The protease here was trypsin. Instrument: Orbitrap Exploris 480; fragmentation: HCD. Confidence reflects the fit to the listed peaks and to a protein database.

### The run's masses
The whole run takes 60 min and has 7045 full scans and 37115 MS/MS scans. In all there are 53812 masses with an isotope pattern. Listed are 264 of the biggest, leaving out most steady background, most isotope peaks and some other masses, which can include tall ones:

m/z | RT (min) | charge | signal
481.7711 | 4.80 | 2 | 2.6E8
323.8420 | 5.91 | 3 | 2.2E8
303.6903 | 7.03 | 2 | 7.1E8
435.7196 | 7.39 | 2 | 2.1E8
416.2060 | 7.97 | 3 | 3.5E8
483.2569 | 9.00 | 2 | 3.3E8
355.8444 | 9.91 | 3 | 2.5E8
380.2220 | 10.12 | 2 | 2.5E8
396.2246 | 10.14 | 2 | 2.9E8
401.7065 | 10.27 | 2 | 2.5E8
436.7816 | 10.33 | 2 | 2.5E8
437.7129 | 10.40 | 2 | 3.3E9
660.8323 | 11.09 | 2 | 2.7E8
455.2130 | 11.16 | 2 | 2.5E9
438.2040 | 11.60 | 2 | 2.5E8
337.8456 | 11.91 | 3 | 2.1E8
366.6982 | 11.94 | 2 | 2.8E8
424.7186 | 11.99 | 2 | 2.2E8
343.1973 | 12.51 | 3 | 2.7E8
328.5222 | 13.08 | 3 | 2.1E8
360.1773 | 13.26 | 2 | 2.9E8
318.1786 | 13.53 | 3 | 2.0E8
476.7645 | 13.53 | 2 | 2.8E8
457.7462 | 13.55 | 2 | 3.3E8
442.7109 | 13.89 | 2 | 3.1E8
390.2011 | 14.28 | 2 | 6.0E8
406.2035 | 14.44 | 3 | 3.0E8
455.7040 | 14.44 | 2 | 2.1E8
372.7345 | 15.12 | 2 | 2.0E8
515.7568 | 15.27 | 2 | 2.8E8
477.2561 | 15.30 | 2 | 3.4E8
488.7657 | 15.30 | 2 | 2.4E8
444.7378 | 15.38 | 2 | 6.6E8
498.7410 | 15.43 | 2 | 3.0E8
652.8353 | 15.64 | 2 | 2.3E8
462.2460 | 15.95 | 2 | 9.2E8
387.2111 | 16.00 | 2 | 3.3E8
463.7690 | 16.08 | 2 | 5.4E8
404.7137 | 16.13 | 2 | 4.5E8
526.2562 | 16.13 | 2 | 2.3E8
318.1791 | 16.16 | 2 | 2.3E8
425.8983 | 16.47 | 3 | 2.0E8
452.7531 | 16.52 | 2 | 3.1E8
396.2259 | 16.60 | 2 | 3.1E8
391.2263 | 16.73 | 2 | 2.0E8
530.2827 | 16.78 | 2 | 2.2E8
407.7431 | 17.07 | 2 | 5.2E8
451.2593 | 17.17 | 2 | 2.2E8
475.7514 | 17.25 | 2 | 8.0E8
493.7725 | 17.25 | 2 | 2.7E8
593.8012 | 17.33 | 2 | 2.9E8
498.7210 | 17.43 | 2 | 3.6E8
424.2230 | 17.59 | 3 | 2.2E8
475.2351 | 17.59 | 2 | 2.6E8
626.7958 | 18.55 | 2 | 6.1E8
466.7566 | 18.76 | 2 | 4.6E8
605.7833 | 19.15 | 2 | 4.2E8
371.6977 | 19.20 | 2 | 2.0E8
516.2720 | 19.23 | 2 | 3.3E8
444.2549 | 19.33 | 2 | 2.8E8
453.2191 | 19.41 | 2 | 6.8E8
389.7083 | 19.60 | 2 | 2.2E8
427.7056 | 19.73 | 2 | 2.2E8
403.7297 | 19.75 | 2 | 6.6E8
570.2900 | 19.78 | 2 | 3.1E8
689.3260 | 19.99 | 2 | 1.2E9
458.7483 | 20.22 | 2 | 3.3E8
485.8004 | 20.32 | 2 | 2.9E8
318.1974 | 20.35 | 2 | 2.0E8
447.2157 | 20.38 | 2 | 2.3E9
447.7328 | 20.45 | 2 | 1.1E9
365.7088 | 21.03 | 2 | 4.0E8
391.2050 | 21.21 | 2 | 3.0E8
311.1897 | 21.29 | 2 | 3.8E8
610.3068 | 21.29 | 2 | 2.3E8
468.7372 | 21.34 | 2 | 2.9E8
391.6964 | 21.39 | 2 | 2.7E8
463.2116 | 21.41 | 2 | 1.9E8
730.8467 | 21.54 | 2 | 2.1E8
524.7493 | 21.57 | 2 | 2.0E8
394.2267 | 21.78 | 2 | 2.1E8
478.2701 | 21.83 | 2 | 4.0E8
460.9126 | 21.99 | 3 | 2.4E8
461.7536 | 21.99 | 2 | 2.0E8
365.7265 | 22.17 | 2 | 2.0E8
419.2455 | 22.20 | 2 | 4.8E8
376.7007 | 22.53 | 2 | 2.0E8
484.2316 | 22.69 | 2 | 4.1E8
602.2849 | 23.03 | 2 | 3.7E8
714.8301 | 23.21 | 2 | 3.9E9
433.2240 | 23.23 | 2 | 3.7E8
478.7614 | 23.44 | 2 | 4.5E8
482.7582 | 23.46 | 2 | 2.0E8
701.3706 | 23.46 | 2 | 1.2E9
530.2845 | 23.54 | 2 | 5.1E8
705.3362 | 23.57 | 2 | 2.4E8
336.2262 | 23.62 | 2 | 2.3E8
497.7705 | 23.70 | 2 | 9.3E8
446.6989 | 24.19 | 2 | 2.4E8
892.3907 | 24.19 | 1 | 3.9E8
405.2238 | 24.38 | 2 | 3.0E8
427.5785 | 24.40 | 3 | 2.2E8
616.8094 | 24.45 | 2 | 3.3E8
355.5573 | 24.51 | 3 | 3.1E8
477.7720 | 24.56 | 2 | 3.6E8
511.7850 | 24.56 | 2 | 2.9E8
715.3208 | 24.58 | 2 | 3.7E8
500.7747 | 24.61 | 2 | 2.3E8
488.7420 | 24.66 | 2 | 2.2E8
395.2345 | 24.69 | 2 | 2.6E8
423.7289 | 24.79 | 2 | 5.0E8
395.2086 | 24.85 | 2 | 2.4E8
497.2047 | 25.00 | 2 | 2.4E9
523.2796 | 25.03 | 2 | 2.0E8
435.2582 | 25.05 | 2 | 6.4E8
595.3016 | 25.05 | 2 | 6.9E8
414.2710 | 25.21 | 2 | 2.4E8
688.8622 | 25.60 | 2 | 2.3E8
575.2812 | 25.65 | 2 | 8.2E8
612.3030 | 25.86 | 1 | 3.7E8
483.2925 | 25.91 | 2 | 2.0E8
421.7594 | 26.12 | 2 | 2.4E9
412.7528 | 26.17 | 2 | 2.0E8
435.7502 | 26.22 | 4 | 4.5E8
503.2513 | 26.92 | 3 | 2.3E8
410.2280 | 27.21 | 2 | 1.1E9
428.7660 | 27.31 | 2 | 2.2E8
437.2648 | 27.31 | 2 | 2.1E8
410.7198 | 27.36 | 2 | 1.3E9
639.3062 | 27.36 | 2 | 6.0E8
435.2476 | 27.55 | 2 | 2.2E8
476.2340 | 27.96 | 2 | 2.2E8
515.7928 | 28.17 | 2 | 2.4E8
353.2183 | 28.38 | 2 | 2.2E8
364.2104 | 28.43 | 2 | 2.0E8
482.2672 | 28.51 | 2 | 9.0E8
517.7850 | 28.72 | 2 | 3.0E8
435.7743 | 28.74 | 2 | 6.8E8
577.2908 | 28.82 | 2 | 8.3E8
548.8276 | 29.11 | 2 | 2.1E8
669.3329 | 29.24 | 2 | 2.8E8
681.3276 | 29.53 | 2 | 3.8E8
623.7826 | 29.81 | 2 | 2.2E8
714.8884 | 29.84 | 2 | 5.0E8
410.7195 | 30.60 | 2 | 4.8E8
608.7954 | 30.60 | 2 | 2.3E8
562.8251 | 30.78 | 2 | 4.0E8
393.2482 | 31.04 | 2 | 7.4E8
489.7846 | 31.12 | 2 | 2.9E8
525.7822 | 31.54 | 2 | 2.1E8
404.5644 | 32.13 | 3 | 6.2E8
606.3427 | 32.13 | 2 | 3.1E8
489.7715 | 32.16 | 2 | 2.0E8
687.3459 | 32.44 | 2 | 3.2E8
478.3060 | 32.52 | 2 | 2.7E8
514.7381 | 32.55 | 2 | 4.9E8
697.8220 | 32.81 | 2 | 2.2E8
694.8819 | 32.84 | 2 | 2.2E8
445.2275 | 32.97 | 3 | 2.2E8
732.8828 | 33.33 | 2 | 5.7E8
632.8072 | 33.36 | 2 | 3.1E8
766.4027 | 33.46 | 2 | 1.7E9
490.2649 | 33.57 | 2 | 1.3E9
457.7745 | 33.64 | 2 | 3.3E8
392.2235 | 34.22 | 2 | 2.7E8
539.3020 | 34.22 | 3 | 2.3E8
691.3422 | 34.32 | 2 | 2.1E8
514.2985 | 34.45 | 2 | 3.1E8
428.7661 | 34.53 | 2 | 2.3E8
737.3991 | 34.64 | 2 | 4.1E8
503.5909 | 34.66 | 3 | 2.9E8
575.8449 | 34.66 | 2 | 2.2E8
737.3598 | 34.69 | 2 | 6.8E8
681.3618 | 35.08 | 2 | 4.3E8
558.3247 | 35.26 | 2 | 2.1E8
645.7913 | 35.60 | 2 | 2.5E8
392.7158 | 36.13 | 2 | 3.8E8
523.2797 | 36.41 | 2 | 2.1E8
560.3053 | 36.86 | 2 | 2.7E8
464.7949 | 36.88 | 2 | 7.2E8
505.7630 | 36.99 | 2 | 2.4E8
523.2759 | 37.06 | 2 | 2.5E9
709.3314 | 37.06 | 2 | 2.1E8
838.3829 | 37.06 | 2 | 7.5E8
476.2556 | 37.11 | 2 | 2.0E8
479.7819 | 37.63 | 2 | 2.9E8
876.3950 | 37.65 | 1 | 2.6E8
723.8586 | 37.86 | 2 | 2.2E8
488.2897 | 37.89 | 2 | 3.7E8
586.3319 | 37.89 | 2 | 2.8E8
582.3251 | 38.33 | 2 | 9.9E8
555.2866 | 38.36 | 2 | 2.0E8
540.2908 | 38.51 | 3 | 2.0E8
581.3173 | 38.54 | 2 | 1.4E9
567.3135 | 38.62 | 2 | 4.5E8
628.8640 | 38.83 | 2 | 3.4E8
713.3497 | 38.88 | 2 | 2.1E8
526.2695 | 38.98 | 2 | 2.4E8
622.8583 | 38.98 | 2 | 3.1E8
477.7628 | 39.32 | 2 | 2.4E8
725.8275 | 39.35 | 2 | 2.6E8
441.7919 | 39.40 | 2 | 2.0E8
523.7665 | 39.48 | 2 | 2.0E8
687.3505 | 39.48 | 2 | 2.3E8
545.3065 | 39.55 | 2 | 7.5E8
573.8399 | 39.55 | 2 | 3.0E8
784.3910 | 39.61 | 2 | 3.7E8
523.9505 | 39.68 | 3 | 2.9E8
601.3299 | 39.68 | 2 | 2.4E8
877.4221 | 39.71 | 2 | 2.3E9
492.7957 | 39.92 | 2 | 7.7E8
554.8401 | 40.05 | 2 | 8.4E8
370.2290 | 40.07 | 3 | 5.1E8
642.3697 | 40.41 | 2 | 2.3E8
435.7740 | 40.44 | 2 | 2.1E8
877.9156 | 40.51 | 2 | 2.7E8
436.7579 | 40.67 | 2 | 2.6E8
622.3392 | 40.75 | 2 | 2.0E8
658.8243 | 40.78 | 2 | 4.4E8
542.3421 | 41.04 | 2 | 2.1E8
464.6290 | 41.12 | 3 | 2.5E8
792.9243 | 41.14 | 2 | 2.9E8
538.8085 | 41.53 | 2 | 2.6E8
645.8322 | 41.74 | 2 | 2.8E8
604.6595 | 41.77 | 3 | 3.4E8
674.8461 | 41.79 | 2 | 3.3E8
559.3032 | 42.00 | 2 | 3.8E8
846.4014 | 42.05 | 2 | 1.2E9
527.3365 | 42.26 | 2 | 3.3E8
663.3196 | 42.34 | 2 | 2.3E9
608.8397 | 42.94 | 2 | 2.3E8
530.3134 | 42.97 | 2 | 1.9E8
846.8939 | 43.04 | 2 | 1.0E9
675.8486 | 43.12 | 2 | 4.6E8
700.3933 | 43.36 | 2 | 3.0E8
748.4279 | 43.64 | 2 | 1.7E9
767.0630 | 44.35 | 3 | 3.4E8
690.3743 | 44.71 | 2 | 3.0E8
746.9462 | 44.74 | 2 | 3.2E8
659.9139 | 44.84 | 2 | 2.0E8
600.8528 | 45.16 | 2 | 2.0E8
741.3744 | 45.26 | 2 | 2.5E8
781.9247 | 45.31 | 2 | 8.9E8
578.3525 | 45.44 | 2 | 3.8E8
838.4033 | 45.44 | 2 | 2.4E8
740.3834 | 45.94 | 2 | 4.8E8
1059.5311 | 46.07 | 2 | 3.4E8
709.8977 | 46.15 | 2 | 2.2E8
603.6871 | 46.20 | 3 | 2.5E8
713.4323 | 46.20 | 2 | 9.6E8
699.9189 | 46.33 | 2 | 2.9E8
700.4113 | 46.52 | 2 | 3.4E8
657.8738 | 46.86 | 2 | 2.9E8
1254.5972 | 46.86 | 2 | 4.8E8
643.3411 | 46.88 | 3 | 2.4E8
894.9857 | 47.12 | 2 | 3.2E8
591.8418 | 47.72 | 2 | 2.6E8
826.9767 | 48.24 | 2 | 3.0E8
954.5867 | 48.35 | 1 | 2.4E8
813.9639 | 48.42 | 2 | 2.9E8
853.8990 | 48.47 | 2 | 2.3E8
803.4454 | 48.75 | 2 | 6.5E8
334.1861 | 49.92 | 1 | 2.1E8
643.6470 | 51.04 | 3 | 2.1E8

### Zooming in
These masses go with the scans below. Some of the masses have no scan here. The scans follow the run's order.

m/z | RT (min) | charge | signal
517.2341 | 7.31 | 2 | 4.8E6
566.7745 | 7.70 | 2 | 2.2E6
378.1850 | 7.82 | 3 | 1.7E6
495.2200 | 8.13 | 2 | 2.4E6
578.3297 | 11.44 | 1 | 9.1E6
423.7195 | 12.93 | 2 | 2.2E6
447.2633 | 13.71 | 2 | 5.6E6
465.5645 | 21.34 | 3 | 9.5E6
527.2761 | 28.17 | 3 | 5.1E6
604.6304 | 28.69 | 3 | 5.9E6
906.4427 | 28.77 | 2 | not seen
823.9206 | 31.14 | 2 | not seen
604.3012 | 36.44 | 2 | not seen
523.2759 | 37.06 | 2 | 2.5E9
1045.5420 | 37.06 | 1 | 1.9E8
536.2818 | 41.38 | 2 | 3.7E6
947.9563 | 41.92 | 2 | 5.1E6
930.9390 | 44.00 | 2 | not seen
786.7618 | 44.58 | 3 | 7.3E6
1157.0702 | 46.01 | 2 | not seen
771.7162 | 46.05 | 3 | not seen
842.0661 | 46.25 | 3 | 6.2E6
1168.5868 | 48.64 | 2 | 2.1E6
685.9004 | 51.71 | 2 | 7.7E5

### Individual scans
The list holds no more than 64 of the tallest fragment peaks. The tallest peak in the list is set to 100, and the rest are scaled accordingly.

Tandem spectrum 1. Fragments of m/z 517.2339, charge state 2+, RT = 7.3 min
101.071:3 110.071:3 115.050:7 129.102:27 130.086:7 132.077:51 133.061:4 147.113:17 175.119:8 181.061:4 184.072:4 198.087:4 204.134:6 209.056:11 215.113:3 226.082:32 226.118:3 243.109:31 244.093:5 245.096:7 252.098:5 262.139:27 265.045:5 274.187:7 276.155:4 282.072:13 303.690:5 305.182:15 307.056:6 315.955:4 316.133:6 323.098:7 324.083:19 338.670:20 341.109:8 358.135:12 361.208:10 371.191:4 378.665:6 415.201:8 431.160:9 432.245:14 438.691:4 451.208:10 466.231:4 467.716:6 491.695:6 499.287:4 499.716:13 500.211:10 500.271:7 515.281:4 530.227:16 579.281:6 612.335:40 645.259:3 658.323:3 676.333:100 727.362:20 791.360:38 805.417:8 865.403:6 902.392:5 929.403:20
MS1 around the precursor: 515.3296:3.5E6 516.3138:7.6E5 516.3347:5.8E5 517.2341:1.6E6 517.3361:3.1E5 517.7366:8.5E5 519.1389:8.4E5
Ranking:
1) NQDPM(ox)AVDK (0.99)
Annotation:
m/z 101.071: Imm-Q
m/z 129.102: y1-18
m/z 130.086: y1-17
m/z 147.113: y1
m/z 215.113: a2
m/z 226.082: b2-17
m/z 243.109: b2
m/z 244.093: int(QD)
m/z 245.096: int(PM(ox))
m/z 262.139: y2
m/z 316.133: int(PM(ox)A)
m/z 338.670: y6(2+)
m/z 341.109: b3-17
m/z 358.135: b3
m/z 361.208: y3
m/z 415.201: int(PM(ox)AV)
m/z 431.160: int(DPM(ox)A)
m/z 432.245: y4
m/z 451.208: y8-18(2+)
m/z 515.281: y5-64
m/z 530.227: int(PM(ox)AVD)
m/z 579.281: y5
m/z 612.335: y6-64
m/z 658.323: y6-18
m/z 676.333: y6
m/z 727.362: y7-64
m/z 791.360: y7
m/z 902.392: y8-17

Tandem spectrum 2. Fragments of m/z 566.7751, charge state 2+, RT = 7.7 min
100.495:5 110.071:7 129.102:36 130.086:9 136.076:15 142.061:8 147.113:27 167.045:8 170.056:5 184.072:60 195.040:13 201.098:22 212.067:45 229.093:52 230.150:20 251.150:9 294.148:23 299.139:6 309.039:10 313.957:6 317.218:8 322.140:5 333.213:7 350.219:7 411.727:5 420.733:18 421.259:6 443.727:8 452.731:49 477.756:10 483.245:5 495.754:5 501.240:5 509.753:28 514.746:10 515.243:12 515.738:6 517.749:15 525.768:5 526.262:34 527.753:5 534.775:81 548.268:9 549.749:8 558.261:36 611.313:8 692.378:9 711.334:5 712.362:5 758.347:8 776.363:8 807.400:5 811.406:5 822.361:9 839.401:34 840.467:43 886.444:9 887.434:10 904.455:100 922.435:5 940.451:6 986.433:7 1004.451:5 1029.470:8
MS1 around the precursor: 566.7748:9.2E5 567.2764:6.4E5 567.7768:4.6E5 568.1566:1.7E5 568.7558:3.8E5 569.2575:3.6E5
Ranking:
1) NNPDRLEM(ox)K (0.99)
Annotation:
m/z 129.102: y1-18
m/z 130.086: y1-17
m/z 147.113: y1
m/z 201.098: a2
m/z 212.067: b2-17
m/z 229.093: b2
m/z 230.150: y2-64
m/z 294.148: y2
m/z 299.139: b5(2+)
m/z 420.733: y7-64(2+)
m/z 443.727: y7-18(2+)
m/z 452.731: y7(2+)
m/z 477.756: y8-64(2+)
m/z 501.240: y8-17(2+)
m/z 509.753: y8(2+)
m/z 534.775: precursor-64(2+)
m/z 558.261: precursor-17(2+)
m/z 611.313: int(PDRLE)
m/z 692.378: y5
m/z 758.347: int(PDRLEM(ox))
m/z 807.400: y6
m/z 811.406: a7
m/z 839.401: b7
m/z 886.444: y7-18
m/z 887.434: y7-17
m/z 904.455: y7
m/z 922.435: b8-64
m/z 986.433: b8

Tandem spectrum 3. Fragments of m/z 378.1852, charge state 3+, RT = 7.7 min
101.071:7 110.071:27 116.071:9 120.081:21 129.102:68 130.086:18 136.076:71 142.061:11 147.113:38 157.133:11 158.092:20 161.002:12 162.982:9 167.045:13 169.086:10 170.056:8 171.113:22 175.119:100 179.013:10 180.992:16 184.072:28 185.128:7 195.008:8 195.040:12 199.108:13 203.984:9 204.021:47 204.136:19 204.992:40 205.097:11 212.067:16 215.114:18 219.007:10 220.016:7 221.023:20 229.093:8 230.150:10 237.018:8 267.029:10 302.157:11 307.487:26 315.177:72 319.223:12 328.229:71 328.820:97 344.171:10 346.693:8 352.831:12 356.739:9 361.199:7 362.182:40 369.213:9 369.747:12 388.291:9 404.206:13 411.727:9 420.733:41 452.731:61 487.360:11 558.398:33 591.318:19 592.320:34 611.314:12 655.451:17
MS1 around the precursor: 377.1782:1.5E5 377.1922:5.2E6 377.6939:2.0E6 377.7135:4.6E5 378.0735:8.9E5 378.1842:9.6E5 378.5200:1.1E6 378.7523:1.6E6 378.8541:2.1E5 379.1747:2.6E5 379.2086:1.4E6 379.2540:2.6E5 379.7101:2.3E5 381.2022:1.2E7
The same neutral mass as scan 2, at another charge and at about the same time. Recurring here: scan 2's b2, y1 and y7(2+).
Ranking:
1) NNPDRLEM(ox)K (0.90)
Annotation:
m/z 129.102: y1-18
m/z 130.086: y1-17
m/z 147.113: y1
m/z 212.067: b2-17
m/z 229.093: b2
m/z 230.150: y2-64
m/z 302.157: y7(3+)
m/z 346.693: y5(2+)
m/z 404.206: y6(2+)
m/z 420.733: y7-64(2+)
m/z 452.731: y7(2+)
Probably mixed in: TPAVIKK, charge 2, m/z 378.75; its peaks: b2 199.108, b4 369.213, y3 388.291, y4 487.360, y5 558.398, y6 655.451

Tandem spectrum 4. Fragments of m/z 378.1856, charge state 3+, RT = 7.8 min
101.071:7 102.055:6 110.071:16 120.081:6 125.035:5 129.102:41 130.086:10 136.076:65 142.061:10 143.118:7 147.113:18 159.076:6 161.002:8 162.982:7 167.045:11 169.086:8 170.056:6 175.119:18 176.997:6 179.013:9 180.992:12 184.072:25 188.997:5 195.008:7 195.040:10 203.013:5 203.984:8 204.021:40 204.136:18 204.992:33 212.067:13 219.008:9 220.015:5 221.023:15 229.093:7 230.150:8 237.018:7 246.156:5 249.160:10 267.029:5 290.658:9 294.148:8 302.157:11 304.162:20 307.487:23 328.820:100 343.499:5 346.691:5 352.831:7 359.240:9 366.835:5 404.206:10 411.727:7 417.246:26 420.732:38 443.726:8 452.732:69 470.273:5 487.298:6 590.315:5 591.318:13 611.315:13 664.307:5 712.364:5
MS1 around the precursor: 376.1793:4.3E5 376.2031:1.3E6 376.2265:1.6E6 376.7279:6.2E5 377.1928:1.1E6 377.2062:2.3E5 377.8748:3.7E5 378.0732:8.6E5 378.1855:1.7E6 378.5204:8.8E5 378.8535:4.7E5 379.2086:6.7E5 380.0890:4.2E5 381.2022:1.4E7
Same neutral mass as scan 2, at another charge and at about the same time. Shared peaks include that scan's b2, y1, y2 and y7(2+).
Ranking:
1) NNPDRLEM(ox)K (0.99)
Annotation:
m/z 102.055: Imm-E
m/z 129.102: y1-18
m/z 130.086: y1-17
m/z 147.113: y1
m/z 212.067: b2-17
m/z 229.093: b2
m/z 230.150: y2-64
m/z 294.148: y2
m/z 302.157: y7(3+)
m/z 346.691: y5(2+)
m/z 404.206: y6(2+)
m/z 420.732: y7-64(2+)
m/z 443.726: y7-18(2+)
m/z 452.732: y7(2+)

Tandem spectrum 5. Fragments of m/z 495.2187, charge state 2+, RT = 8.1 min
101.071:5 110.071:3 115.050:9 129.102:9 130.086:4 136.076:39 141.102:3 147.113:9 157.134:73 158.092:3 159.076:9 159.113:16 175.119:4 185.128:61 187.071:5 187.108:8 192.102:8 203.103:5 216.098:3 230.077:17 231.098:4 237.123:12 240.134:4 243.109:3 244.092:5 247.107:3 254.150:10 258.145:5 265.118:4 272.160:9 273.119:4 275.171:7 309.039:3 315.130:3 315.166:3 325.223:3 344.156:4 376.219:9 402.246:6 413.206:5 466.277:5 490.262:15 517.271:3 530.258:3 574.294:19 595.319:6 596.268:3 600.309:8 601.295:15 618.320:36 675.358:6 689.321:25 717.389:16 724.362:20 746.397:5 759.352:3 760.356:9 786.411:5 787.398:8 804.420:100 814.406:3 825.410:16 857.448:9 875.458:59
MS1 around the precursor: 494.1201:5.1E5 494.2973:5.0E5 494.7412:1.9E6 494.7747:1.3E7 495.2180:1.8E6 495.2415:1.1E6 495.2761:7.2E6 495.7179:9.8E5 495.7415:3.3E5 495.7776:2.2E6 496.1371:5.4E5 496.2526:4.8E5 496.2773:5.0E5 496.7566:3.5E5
Ranking:
1) GGDADGDLNR (0.90)
Annotation:
m/z 115.050: b2
m/z 158.092: y1-17
m/z 175.119: y1
m/z 230.077: b3
m/z 402.246: y3
m/z 517.271: y4
m/z 574.294: y5
m/z 689.321: y6
m/z 760.356: y7

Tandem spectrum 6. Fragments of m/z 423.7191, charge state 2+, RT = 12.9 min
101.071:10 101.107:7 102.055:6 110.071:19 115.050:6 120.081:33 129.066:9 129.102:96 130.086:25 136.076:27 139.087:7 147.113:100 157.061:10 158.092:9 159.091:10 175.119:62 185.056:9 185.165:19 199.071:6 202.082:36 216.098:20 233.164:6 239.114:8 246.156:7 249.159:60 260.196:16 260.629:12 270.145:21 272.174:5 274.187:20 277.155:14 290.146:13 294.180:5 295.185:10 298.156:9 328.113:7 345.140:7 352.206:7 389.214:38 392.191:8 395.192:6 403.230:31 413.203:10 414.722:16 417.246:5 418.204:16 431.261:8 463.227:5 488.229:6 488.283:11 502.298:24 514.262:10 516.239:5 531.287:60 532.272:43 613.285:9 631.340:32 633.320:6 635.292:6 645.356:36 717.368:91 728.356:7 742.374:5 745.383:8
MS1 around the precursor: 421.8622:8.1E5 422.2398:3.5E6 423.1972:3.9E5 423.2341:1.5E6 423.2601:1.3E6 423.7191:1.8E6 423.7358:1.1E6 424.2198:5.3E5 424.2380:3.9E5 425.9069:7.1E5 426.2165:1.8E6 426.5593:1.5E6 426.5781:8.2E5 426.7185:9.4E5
Ranking:
1) TNELVDR (0.95)
Annotation:
m/z 102.055: Imm-E
m/z 158.092: y1-17
m/z 175.119: y1
m/z 199.071: b2-17
m/z 216.098: b2
m/z 290.146: y2
m/z 328.113: b3-17
m/z 345.140: b3
m/z 389.214: y3
m/z 502.298: y4
m/z 631.340: y5
m/z 728.356: y6-17
m/z 745.383: y6

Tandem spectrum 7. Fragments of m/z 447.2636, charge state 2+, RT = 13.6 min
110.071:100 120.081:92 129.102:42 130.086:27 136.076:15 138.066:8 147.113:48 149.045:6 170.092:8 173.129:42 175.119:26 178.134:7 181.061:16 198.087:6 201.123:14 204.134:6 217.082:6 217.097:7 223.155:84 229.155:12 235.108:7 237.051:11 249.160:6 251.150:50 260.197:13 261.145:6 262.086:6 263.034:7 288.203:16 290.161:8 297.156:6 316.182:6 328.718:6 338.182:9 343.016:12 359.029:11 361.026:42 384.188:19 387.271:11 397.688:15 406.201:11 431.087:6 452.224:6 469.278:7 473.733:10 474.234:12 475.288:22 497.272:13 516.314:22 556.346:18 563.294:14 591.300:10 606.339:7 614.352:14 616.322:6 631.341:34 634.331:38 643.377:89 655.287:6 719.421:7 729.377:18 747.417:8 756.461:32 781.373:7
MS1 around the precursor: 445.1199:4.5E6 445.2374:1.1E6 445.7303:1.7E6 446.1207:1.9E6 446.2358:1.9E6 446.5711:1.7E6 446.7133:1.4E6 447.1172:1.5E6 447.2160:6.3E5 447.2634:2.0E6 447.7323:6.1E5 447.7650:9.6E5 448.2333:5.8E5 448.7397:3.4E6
Ranking:
1) HISPAGAIK (0.99)
Annotation:
m/z 110.071: Imm-H
m/z 129.102: y1-18
m/z 130.086: y1-17
m/z 147.113: y1
m/z 173.129: int(IS-28)
m/z 201.123: int(IS)
m/z 223.155: a2
m/z 251.150: b2
m/z 260.197: y2
m/z 297.156: int(PAGA)
m/z 338.182: b3
m/z 556.346: y6
m/z 563.294: b6
m/z 606.339: a7
m/z 616.322: b7-18
m/z 634.331: b7
m/z 643.377: y7
m/z 719.421: a8
m/z 747.417: b8
m/z 756.461: y8

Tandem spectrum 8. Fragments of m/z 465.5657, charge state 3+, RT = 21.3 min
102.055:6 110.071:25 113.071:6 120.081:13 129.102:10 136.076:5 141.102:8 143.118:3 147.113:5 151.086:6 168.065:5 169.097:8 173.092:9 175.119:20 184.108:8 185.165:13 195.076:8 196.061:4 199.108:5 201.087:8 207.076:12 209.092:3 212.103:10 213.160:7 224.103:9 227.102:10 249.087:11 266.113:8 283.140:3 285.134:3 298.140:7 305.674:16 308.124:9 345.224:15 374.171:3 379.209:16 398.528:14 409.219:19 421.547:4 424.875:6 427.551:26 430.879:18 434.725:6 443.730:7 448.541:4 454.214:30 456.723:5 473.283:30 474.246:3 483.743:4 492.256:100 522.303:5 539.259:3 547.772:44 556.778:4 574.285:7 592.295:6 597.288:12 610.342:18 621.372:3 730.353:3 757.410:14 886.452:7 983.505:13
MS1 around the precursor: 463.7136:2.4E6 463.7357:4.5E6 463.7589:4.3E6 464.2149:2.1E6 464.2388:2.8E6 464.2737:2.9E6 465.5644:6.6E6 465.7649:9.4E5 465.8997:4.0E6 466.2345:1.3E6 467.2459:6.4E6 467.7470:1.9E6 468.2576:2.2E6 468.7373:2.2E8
Ranking:
1) NPAEPEFHQAVR (0.99)
Annotation:
m/z 102.055: Imm-E
m/z 110.071: Imm-H
m/z 120.081: Imm-F
m/z 141.102: int(PA-28)
m/z 169.097: int(PA)
m/z 173.092: int(AE-28)
m/z 175.119: y1
m/z 184.108: a2
m/z 195.076: b2-17
m/z 199.108: int(EP-28)
m/z 201.087: int(AE)
m/z 209.092: int(EP-18)
m/z 212.103: b2
m/z 227.102: int(EP)
m/z 266.113: b3-17
m/z 283.140: b3
m/z 285.134: int(FH)
m/z 298.140: int(PAE)
m/z 305.674: y5(2+)
m/z 345.224: y3
m/z 374.171: int(PEF)
m/z 379.209: y6(2+)
m/z 427.551: y11(3+)
m/z 434.725: y7-18(2+)
m/z 443.730: y7(2+)
m/z 473.283: y4
m/z 483.743: y8-17(2+)
m/z 492.256: y8(2+)
m/z 547.772: y9-18(2+)
m/z 556.778: y9(2+)
m/z 592.295: y10(2+)
m/z 610.342: y5
m/z 757.410: y6
m/z 886.452: y7
m/z 983.505: y8

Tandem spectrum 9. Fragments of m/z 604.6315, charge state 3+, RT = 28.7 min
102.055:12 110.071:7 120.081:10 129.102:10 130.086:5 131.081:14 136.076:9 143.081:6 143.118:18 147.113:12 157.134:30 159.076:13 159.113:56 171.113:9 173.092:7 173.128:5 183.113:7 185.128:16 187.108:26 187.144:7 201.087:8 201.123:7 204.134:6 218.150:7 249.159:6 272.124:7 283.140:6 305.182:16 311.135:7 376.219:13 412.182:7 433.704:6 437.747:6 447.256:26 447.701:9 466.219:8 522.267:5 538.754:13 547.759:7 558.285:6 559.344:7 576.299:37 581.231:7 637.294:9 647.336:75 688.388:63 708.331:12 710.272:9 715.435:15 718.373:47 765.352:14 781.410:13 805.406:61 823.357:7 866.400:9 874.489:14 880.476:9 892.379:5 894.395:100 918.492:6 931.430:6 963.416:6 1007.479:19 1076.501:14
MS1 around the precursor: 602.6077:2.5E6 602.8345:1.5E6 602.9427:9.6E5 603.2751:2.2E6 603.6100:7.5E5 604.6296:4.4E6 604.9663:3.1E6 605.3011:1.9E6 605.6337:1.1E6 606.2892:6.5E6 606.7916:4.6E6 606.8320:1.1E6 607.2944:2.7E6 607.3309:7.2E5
Ranking:
1) ALEAHDAGELSAAEAASAK (0.99)
Annotation:
m/z 102.055: Imm-E
m/z 110.071: Imm-H
m/z 129.102: y1-18
m/z 130.086: y1-17
m/z 131.081: int(SA-28)
m/z 143.081: int(AA)
m/z 147.113: y1
m/z 157.134: a2
m/z 159.076: int(SA)
m/z 173.092: int(EA-28)
m/z 185.128: b2
m/z 201.087: int(EA)
m/z 201.123: y2-17
m/z 218.150: y2
m/z 272.124: int(AAE)
m/z 305.182: y3
m/z 376.219: y4
m/z 447.256: y5
m/z 447.701: b9(2+)
m/z 522.267: b5
m/z 538.754: b11-18(2+)
m/z 547.759: b11(2+)
m/z 558.285: y6-18
m/z 576.299: y6
m/z 637.294: b6
m/z 647.336: y7
m/z 708.331: b7
m/z 718.373: y8
m/z 765.352: b8
m/z 805.406: y9
m/z 866.400: a9
m/z 894.395: b9
m/z 918.492: y10
m/z 1007.479: b10
m/z 1076.501: b11-18

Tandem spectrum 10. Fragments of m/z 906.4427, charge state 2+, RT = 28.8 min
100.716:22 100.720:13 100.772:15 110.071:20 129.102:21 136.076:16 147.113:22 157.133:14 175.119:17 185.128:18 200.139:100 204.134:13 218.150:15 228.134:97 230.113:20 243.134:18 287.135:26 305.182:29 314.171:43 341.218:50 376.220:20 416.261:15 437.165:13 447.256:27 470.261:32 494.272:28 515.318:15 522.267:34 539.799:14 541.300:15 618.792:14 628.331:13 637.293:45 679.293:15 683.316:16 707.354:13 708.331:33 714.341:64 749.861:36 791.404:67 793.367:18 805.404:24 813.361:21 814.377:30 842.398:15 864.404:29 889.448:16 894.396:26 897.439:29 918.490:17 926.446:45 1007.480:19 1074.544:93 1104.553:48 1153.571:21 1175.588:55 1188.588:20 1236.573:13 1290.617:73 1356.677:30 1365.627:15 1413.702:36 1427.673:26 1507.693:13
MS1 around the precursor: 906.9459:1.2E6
The same neutral mass as scan 9, at another charge and at about the same time. Shared peaks include scan 9's b10, y1, y2, y3, y4, y5, y9 and y10.
Ranking:
1) ALEAHDAGELSAAEAASAK (0.99)
Annotation:
m/z 110.071: Imm-H
m/z 129.102: y1-18
m/z 147.113: y1
m/z 157.133: a2
m/z 185.128: b2
m/z 200.139: y2-18
m/z 218.150: y2
m/z 230.113: int(SAA)
m/z 243.134: int(LE)
m/z 305.182: y3
m/z 314.171: b3
m/z 376.220: y4
m/z 447.256: y5
m/z 494.272: a5
m/z 522.267: b5
m/z 618.792: b13(2+)
m/z 637.293: b6
m/z 683.316: b14(2+)
m/z 708.331: b7
m/z 714.341: y15(2+)
m/z 749.861: y16(2+)
m/z 805.404: y9
m/z 814.377: y17(2+)
m/z 894.396: b9
m/z 897.439: precursor-18(2+)
m/z 918.490: y10
m/z 1007.480: b10
m/z 1104.553: y12
m/z 1175.588: y13
m/z 1290.617: y14
m/z 1365.627: b14
m/z 1427.673: y15
m/z 1507.693: b16

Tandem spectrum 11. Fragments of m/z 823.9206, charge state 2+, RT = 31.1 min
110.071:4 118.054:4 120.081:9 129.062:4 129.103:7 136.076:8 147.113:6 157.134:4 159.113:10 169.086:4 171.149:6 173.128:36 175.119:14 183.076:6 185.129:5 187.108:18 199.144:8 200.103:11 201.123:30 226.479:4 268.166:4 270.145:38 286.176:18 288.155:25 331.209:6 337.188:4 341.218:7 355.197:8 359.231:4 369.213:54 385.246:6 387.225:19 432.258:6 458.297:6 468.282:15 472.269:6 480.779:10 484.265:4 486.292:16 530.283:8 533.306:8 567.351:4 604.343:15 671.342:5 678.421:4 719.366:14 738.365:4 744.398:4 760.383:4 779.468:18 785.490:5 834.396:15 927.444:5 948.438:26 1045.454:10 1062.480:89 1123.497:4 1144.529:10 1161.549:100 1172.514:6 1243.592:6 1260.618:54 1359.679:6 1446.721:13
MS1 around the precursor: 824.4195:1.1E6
Ranking:
1) SISVVVNNDDATTGVR (0.99)
Annotation:
m/z 159.113: int(SV-28)
m/z 171.149: int(VV-28)
m/z 173.128: a2
m/z 175.119: y1
m/z 187.108: int(SV)
m/z 199.144: int(VV)
m/z 201.123: b2
m/z 268.166: int(SVV-18)
m/z 270.145: b3-18
m/z 286.176: int(SVV)
m/z 288.155: b3
m/z 331.209: y3
m/z 359.231: a4
m/z 369.213: b4-18
m/z 385.246: int(SVVV)
m/z 387.225: b4
m/z 432.258: y4
m/z 458.297: a5
m/z 468.282: b5-18
m/z 486.292: b5
m/z 533.306: y5
m/z 567.351: b6-18
m/z 604.343: y6
m/z 671.342: y13-18(2+)
m/z 719.366: y7
m/z 834.396: y8
m/z 948.438: y9
m/z 1045.454: y10-17
m/z 1062.480: y10
m/z 1144.529: y11-17
m/z 1161.549: y11
m/z 1243.592: y12-17
m/z 1260.618: y12
m/z 1359.679: y13
m/z 1446.721: y14

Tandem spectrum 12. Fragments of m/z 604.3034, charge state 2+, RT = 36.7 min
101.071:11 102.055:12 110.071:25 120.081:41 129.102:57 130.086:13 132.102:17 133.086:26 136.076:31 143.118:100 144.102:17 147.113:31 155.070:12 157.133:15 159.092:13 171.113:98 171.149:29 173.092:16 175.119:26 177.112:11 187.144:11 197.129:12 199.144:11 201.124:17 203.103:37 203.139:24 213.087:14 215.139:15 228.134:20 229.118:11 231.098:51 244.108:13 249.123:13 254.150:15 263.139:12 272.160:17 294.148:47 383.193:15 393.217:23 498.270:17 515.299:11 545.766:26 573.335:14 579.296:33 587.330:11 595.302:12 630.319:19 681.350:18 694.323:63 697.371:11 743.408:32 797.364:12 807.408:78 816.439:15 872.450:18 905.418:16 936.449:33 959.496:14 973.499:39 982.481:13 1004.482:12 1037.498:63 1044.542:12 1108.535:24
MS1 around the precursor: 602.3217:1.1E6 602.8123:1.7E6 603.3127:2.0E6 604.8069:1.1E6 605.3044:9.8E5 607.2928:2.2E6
Ranking:
1) VATEIDWVM(ox)K (0.99)
Annotation:
m/z 102.055: Imm-E
m/z 129.102: y1-18
m/z 130.086: y1-17
m/z 143.118: a2
m/z 147.113: y1
m/z 159.092: Imm-W
m/z 171.113: b2
m/z 173.092: int(AT)
m/z 201.124: int(ID-28)
m/z 203.103: int(TE-28)
m/z 213.087: int(TE-18)
m/z 229.118: int(ID)
m/z 231.098: int(TE)
m/z 254.150: b3-18
m/z 272.160: b3
m/z 294.148: y2
m/z 383.193: b4-18
m/z 393.217: y3
m/z 515.299: y4-64
m/z 545.766: y9-18(2+)
m/z 579.296: y4
m/z 595.302: precursor-18(2+)
m/z 694.323: y5
m/z 743.408: y6-64
m/z 807.408: y6
m/z 872.450: y7-64
m/z 936.449: y7
m/z 973.499: y8-64
m/z 1037.498: y8
m/z 1044.542: y9-64
m/z 1108.535: y9

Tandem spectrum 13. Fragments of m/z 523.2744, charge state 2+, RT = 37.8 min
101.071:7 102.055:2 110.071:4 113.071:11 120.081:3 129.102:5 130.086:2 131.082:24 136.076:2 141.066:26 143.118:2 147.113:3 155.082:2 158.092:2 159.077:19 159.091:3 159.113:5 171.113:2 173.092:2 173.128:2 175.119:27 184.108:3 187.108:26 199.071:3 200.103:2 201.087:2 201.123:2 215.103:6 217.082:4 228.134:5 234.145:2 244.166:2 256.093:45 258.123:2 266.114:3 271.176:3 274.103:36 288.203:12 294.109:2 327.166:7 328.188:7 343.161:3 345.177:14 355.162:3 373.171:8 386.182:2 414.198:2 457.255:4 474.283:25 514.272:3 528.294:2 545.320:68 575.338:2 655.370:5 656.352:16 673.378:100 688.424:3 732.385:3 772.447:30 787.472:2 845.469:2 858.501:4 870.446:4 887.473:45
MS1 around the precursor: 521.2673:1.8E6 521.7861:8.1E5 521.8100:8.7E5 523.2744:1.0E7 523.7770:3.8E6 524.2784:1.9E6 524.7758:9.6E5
Ranking:
1) GTDVQAWIR (0.99)
Annotation:
m/z 101.071: Imm-Q
m/z 131.082: a2
m/z 141.066: b2-18
m/z 158.092: y1-17
m/z 159.077: b2
m/z 159.091: Imm-W
m/z 175.119: y1
m/z 187.108: int(DV-28)
m/z 199.071: int(TD-18)
m/z 200.103: int(QA)
m/z 215.103: int(DV)
m/z 217.082: int(TD)
m/z 228.134: int(VQ)
m/z 256.093: b3-18
m/z 258.123: int(AW)
m/z 271.176: y2-17
m/z 274.103: b3
m/z 288.203: y2
m/z 343.161: int(DVQ)
m/z 345.177: a4
m/z 355.162: b4-18
m/z 373.171: b4
m/z 386.182: int(QAW)
m/z 414.198: int(DVQA)
m/z 457.255: y3-17
m/z 474.283: y3
m/z 514.272: precursor-18(2+)
m/z 528.294: y4-17
m/z 545.320: y4
m/z 656.352: y5-17
m/z 673.378: y5
m/z 772.447: y6
m/z 870.446: y7-17
m/z 887.473: y7

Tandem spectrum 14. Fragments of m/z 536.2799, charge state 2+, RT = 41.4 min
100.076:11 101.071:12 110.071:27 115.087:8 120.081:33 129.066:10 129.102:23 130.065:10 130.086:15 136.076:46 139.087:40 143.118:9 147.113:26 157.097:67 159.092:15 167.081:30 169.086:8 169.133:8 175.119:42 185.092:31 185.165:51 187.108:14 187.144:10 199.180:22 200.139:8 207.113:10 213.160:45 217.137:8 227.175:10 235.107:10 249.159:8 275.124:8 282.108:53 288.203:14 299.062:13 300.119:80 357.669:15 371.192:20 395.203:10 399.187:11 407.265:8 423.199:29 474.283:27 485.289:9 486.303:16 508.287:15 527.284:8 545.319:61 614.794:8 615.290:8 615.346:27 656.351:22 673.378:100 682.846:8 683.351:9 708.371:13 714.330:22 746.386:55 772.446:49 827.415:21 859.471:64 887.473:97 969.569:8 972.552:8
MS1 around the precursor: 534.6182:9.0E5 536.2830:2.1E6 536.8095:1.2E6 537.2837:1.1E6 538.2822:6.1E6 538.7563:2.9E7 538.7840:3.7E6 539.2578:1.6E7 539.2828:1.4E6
Compared with scan 13, this peptide measures about 26.01 Da heavier. The peaks in common include scan 13's y1, y2, y3, y4, y5, y6 and y7. Moved by the same mass: that scan's b2 to 185.092, b3 to 300.119, b4 to 399.187.
Ranking:
1) (+26)-GTDVQAWIR (0.85)
2) none of these (0.15)
Annotation:
m/z 101.071: Imm-Q
m/z 157.097: a2
m/z 159.092: Imm-W
m/z 167.081: b2-18
m/z 175.119: y1
m/z 185.092: b2
m/z 282.108: b3-18
m/z 288.203: y2
m/z 300.119: b3
m/z 371.192: a4
m/z 399.187: b4
m/z 474.283: y3
m/z 545.319: y4
m/z 656.351: y5-17
m/z 673.378: y5
m/z 772.446: y6
m/z 887.473: y7

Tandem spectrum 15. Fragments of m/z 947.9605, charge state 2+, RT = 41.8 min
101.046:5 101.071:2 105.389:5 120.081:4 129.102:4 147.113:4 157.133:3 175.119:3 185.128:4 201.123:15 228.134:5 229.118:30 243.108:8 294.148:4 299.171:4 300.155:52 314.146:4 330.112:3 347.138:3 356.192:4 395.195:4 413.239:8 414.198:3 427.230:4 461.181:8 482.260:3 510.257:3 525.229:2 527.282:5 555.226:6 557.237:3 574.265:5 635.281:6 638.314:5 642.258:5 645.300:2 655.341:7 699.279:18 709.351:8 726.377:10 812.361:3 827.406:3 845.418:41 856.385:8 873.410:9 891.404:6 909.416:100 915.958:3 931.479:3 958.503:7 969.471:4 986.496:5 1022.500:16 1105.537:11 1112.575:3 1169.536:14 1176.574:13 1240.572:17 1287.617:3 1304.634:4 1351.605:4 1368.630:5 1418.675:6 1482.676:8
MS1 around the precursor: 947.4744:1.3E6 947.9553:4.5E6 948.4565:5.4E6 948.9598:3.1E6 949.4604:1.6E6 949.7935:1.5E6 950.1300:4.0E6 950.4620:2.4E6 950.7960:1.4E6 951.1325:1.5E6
Ranking:
1) DLALNQAM(ox)IPLGSC(cam)TM(ox)K (0.99)
Annotation:
m/z 101.071: Imm-Q
m/z 129.102: y1-18
m/z 147.113: y1
m/z 157.133: int(LA-28)
m/z 185.128: int(LA)
m/z 201.123: a2
m/z 228.134: int(LN)
m/z 229.118: b2
m/z 243.108: int(NQ)
m/z 294.148: y2
m/z 299.171: int(ALN)
m/z 300.155: b3
m/z 314.146: int(NQA)
m/z 347.138: int(QAM(ox))
m/z 356.192: int(LNQ)
m/z 395.195: y3
m/z 413.239: b4
m/z 427.230: int(ALNQ)
m/z 461.181: int(NQAM(ox))
m/z 510.257: b5-17
m/z 527.282: b5
m/z 555.226: y4
m/z 635.281: y6-64
m/z 638.314: b6-17
m/z 642.258: y5
m/z 655.341: b6
m/z 699.279: y6
m/z 709.351: b7-17
m/z 726.377: b7
m/z 812.361: y7
m/z 845.418: a8
m/z 856.385: b8-17
m/z 873.410: b8
m/z 891.404: y8-18
m/z 909.416: y8
m/z 915.958: precursor-64(2+)
m/z 958.503: a9
m/z 969.471: b9-17
m/z 986.496: b9
m/z 1022.500: y9
m/z 1105.537: y10-64
m/z 1169.536: y10
m/z 1176.574: y11-64
m/z 1240.572: y11
m/z 1304.634: y12-64
m/z 1351.605: y12-17
m/z 1368.630: y12
m/z 1418.675: y13-64
m/z 1482.676: y13

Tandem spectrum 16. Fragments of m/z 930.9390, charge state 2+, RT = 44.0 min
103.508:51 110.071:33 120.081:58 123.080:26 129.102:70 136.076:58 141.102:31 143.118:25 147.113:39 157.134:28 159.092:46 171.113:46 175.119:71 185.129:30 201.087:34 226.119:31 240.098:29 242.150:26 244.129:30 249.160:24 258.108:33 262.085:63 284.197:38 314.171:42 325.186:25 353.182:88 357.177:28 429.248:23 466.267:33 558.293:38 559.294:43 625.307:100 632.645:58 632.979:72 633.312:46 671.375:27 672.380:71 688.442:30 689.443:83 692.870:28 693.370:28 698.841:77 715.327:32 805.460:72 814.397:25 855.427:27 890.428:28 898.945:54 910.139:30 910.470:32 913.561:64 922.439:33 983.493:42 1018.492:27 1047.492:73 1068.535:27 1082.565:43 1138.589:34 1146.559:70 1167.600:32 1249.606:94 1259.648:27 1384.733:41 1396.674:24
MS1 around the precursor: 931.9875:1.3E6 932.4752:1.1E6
Ranking:
1) DKNDEIVSM(ox)LGASYFR (0.90)
Annotation:
m/z 120.081: Imm-F
m/z 136.076: Imm-Y
m/z 175.119: y1
m/z 226.119: b2-18
m/z 242.150: int(LGA)
m/z 244.129: b2
m/z 625.307: y5-18
m/z 715.327: b6
m/z 814.397: b7
m/z 898.945: precursor-64(2+)
m/z 922.439: precursor-17(2+)
m/z 983.493: y9-64
m/z 1047.492: y9
m/z 1082.565: y10-64
m/z 1146.559: y10
m/z 1259.648: y11

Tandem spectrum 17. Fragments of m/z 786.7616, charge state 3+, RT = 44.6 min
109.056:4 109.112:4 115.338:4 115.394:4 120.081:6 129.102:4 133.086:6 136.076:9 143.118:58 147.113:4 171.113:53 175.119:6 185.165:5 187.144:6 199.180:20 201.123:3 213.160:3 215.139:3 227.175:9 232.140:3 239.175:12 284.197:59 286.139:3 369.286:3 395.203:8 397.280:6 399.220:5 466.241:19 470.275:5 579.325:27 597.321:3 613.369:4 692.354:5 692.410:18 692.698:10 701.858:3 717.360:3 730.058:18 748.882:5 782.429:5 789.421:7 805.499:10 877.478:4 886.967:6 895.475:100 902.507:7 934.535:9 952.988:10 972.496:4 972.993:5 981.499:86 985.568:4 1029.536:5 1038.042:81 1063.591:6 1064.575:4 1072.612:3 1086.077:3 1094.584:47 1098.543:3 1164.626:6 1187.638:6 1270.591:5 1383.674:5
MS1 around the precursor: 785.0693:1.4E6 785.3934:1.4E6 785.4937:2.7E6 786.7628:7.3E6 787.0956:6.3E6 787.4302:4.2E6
Ranking:
1) AVIIGDPERDKTEELLLAYGR (0.99)
Annotation:
m/z 136.076: Imm-Y
m/z 143.118: a2
m/z 171.113: b2
m/z 175.119: y1
m/z 185.165: int(VI-28)
m/z 199.180: int(II-28)
m/z 213.160: int(VI)
m/z 227.175: int(II)
m/z 232.140: y2
m/z 284.197: b3
m/z 286.139: int(IGD)
m/z 369.286: a4
m/z 395.203: y3
m/z 397.280: b4
m/z 399.220: int(IIGD)
m/z 466.241: y4
m/z 579.325: y5
m/z 692.410: y6
m/z 730.058: y19(3+)
m/z 782.429: y13(2+)
m/z 805.499: y7
m/z 886.967: y15-17(2+)
m/z 895.475: y15(2+)
m/z 934.535: y8
m/z 952.988: y16(2+)
m/z 972.496: y17-18(2+)
m/z 972.993: y17-17(2+)
m/z 981.499: y17(2+)
m/z 1029.536: y18-17(2+)
m/z 1038.042: y18(2+)
m/z 1086.077: y19-17(2+)
m/z 1094.584: y19(2+)
m/z 1164.626: y10

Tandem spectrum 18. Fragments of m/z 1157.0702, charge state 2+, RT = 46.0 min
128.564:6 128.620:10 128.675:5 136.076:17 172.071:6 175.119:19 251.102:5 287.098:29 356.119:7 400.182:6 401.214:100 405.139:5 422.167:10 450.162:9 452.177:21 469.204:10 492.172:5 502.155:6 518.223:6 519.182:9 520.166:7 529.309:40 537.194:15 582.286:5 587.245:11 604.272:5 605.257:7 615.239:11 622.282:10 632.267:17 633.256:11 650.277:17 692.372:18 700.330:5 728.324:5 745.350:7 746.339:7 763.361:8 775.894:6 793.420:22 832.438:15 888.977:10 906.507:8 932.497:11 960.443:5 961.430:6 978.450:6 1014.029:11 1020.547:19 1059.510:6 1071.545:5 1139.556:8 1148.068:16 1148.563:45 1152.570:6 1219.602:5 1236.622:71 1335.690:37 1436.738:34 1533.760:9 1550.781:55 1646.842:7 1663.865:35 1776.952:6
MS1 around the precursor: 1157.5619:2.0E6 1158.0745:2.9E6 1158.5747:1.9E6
Ranking:
1) GNDYSILNTVSENLTYKPER (0.99)
Annotation:
m/z 136.076: Imm-Y
m/z 172.071: b2
m/z 175.119: y1
m/z 251.102: int(YS)
m/z 287.098: b3
m/z 401.214: y3
m/z 422.167: a4
m/z 450.162: b4
m/z 519.182: b5-18
m/z 520.166: b5-17
m/z 529.309: y4
m/z 537.194: b5
m/z 622.282: a6
m/z 632.267: b6-18
m/z 633.256: b6-17
m/z 650.277: b6
m/z 692.372: y5
m/z 745.350: b7-18
m/z 746.339: b7-17
m/z 763.361: b7
m/z 775.894: y13(2+)
m/z 793.420: y6
m/z 832.438: y14(2+)
m/z 888.977: y15(2+)
m/z 906.507: y7
m/z 932.497: y16(2+)
m/z 960.443: b9-18
m/z 961.430: b9-17
m/z 978.450: b9
m/z 1014.029: y17(2+)
m/z 1020.547: y8
m/z 1059.510: b10-18
m/z 1071.545: y18(2+)
m/z 1148.068: precursor-18(2+)
m/z 1148.563: precursor-17(2+)
m/z 1219.602: y10-17
m/z 1236.622: y10
m/z 1335.690: y11
m/z 1436.738: y12
m/z 1533.760: y13-17
m/z 1550.781: y13
m/z 1646.842: y14-17
m/z 1663.865: y14
m/z 1776.952: y15

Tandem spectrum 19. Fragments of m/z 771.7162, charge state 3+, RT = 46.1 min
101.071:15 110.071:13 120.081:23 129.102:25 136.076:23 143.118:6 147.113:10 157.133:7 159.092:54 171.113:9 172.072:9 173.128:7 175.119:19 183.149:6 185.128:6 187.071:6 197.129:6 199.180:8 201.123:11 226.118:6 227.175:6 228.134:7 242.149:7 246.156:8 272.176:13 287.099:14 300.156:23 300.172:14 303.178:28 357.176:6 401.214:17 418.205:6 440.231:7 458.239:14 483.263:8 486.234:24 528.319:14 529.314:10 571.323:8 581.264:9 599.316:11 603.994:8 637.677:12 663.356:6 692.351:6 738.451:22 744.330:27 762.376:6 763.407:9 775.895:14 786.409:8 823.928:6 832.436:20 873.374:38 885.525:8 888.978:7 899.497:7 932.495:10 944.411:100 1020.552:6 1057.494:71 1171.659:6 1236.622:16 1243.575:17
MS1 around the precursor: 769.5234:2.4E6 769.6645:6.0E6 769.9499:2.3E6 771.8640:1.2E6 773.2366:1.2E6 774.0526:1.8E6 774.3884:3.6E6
Same neutral mass as scan 18, at another charge and at about the same time. Recurring here: that scan's y3, y4, y8, y10, y13(2+), y14(2+), y15(2+) and y16(2+).
Ranking:
1) GNDYSILNTVSENLTYKPER (0.99)
Annotation:
m/z 136.076: Imm-Y
m/z 172.072: b2
m/z 175.119: y1
m/z 287.099: b3
m/z 401.214: y3
m/z 529.314: y4
m/z 775.895: y13(2+)
m/z 823.928: y14-17(2+)
m/z 832.436: y14(2+)
m/z 888.978: y15(2+)
m/z 932.495: y16(2+)
m/z 1020.552: y8
m/z 1236.622: y10
Probably mixed in: ADLWLAEYYDQR, charge 2, m/z 771.86; its peaks: b2 187.071, b3 300.156, y2 303.178, y3 418.205, b4 486.234, y4 581.264, b5 599.316, y5 744.330, y6 873.374, y7 944.411, y8 1057.494, y9 1243.575

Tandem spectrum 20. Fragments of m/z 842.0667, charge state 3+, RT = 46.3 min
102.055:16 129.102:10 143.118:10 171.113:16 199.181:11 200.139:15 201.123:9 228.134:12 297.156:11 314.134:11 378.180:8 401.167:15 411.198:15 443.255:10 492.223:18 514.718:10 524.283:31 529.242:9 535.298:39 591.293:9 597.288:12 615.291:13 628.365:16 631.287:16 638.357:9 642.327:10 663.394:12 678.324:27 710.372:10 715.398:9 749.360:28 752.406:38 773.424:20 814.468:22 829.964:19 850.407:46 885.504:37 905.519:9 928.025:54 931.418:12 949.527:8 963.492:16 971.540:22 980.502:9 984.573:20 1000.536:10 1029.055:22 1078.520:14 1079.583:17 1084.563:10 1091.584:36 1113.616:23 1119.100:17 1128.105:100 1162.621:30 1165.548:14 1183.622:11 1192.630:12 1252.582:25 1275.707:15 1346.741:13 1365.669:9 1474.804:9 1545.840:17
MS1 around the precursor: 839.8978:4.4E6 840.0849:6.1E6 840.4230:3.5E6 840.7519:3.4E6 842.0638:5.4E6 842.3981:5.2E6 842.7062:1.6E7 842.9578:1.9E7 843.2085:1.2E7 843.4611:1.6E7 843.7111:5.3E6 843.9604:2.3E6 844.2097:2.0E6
Ranking: not identified
Some peaks fit a peptide that may have been co-isolated: GKTDLISVAVEPTDSPVIAQALAGEEIKPGPHK, charge 4, m/z 842.71; its peaks: y5 535.298, b6 628.365, y6 663.394, b7 715.398, b8 814.468, b9 885.504, y8 905.519, b10 984.573, y10 1091.584, b11 1113.616, y11 1162.621, y12 1275.707, y13 1346.741, y14 1474.804, y15 1545.840

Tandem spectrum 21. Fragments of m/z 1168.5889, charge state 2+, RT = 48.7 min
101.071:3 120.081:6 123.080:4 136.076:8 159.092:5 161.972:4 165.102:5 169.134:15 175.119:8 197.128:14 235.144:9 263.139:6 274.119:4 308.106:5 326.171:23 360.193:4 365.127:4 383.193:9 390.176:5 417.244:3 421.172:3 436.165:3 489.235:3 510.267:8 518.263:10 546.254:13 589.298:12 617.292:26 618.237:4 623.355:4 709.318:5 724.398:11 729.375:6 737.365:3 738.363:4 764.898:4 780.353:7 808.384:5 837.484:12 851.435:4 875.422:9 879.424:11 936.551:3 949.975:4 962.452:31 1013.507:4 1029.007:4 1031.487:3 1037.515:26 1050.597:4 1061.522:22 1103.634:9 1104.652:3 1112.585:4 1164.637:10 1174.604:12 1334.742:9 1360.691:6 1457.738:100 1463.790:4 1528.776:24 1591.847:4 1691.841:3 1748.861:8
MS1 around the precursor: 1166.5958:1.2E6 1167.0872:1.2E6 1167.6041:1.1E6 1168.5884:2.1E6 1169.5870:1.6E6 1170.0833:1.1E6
Ranking:
1) YVPVEGYAPWLVSGNASELER (0.90)
Annotation:
m/z 136.076: Imm-Y
m/z 159.092: Imm-W
m/z 169.134: int(VP-28)
m/z 175.119: y1
m/z 197.128: int(VP)
m/z 235.144: a2
m/z 263.139: b2
m/z 326.171: int(PVE)
m/z 360.193: b3
m/z 383.193: int(PVEG)
m/z 417.244: y3
m/z 421.172: int(EGYA)
m/z 546.254: int(PVEGY)
m/z 617.292: int(PVEGYA)
m/z 729.375: y13(2+)
m/z 764.898: y14(2+)
m/z 808.384: b7
m/z 851.435: a8
m/z 875.422: y8
m/z 879.424: b8
m/z 962.452: y9
m/z 1029.007: y19-17(2+)
m/z 1037.515: y19(2+)
m/z 1061.522: y10
m/z 1174.604: y11
m/z 1360.691: y12
m/z 1457.738: y13
m/z 1528.776: y14
m/z 1691.841: y15
m/z 1748.861: y16

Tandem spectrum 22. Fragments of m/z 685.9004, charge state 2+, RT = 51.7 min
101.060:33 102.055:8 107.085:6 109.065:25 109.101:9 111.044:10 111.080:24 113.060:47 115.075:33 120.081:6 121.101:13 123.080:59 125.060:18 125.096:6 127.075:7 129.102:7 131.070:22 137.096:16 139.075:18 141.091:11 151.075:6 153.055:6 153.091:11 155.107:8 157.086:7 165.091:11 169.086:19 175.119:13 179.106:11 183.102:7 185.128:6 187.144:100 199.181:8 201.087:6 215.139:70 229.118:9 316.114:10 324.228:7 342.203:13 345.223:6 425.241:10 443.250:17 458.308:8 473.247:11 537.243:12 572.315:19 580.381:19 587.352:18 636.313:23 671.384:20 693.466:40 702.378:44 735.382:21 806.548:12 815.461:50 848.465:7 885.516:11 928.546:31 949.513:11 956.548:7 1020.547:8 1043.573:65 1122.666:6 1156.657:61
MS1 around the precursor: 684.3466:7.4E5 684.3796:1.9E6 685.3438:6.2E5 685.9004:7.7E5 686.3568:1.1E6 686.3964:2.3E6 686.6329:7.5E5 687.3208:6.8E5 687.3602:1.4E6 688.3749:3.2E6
Ranking:
1) TLLDLLDELAVR (0.99)
Annotation:
m/z 102.055: Imm-E
m/z 175.119: y1
m/z 187.144: a2
m/z 215.139: b2
m/z 342.203: int(LLD)
m/z 345.223: y3
m/z 425.241: b4-18
m/z 443.250: b4
m/z 458.308: y4
m/z 587.352: y5
m/z 702.378: y6
m/z 815.461: y7
m/z 928.546: y8
m/z 1043.573: y9
m/z 1156.657: y10

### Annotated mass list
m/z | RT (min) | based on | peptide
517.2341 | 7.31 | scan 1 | NQDPM(ox)AVDK
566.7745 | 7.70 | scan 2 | NNPDRLEM(ox)K
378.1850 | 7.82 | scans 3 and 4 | NNPDRLEM(ox)K
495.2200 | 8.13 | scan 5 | GGDADGDLNR
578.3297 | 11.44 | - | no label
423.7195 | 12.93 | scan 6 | TNELVDR
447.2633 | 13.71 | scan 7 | HISPAGAIK
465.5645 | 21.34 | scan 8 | NPAEPEFHQAVR
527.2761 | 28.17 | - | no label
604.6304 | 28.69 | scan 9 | ALEAHDAGELSAAEAASAK
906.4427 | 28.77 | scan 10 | ALEAHDAGELSAAEAASAK
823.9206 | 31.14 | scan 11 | SISVVVNNDDATTGVR
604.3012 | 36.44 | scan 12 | VATEIDWVM(ox)K
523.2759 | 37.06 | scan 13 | GTDVQAWIR
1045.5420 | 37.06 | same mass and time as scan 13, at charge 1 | GTDVQAWIR
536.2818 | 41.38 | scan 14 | (+26)-GTDVQAWIR
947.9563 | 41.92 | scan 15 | DLALNQAM(ox)IPLGSC(cam)TM(ox)K
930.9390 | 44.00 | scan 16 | DKNDEIVSM(ox)LGASYFR
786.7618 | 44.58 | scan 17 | AVIIGDPERDKTEELLLAYGR
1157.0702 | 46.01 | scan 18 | GNDYSILNTVSENLTYKPER
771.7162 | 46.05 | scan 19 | GNDYSILNTVSENLTYKPER
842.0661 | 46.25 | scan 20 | no label
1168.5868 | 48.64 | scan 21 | YVPVEGYAPWLVSGNASELER
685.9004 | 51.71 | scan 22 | TLLDLLDELAVR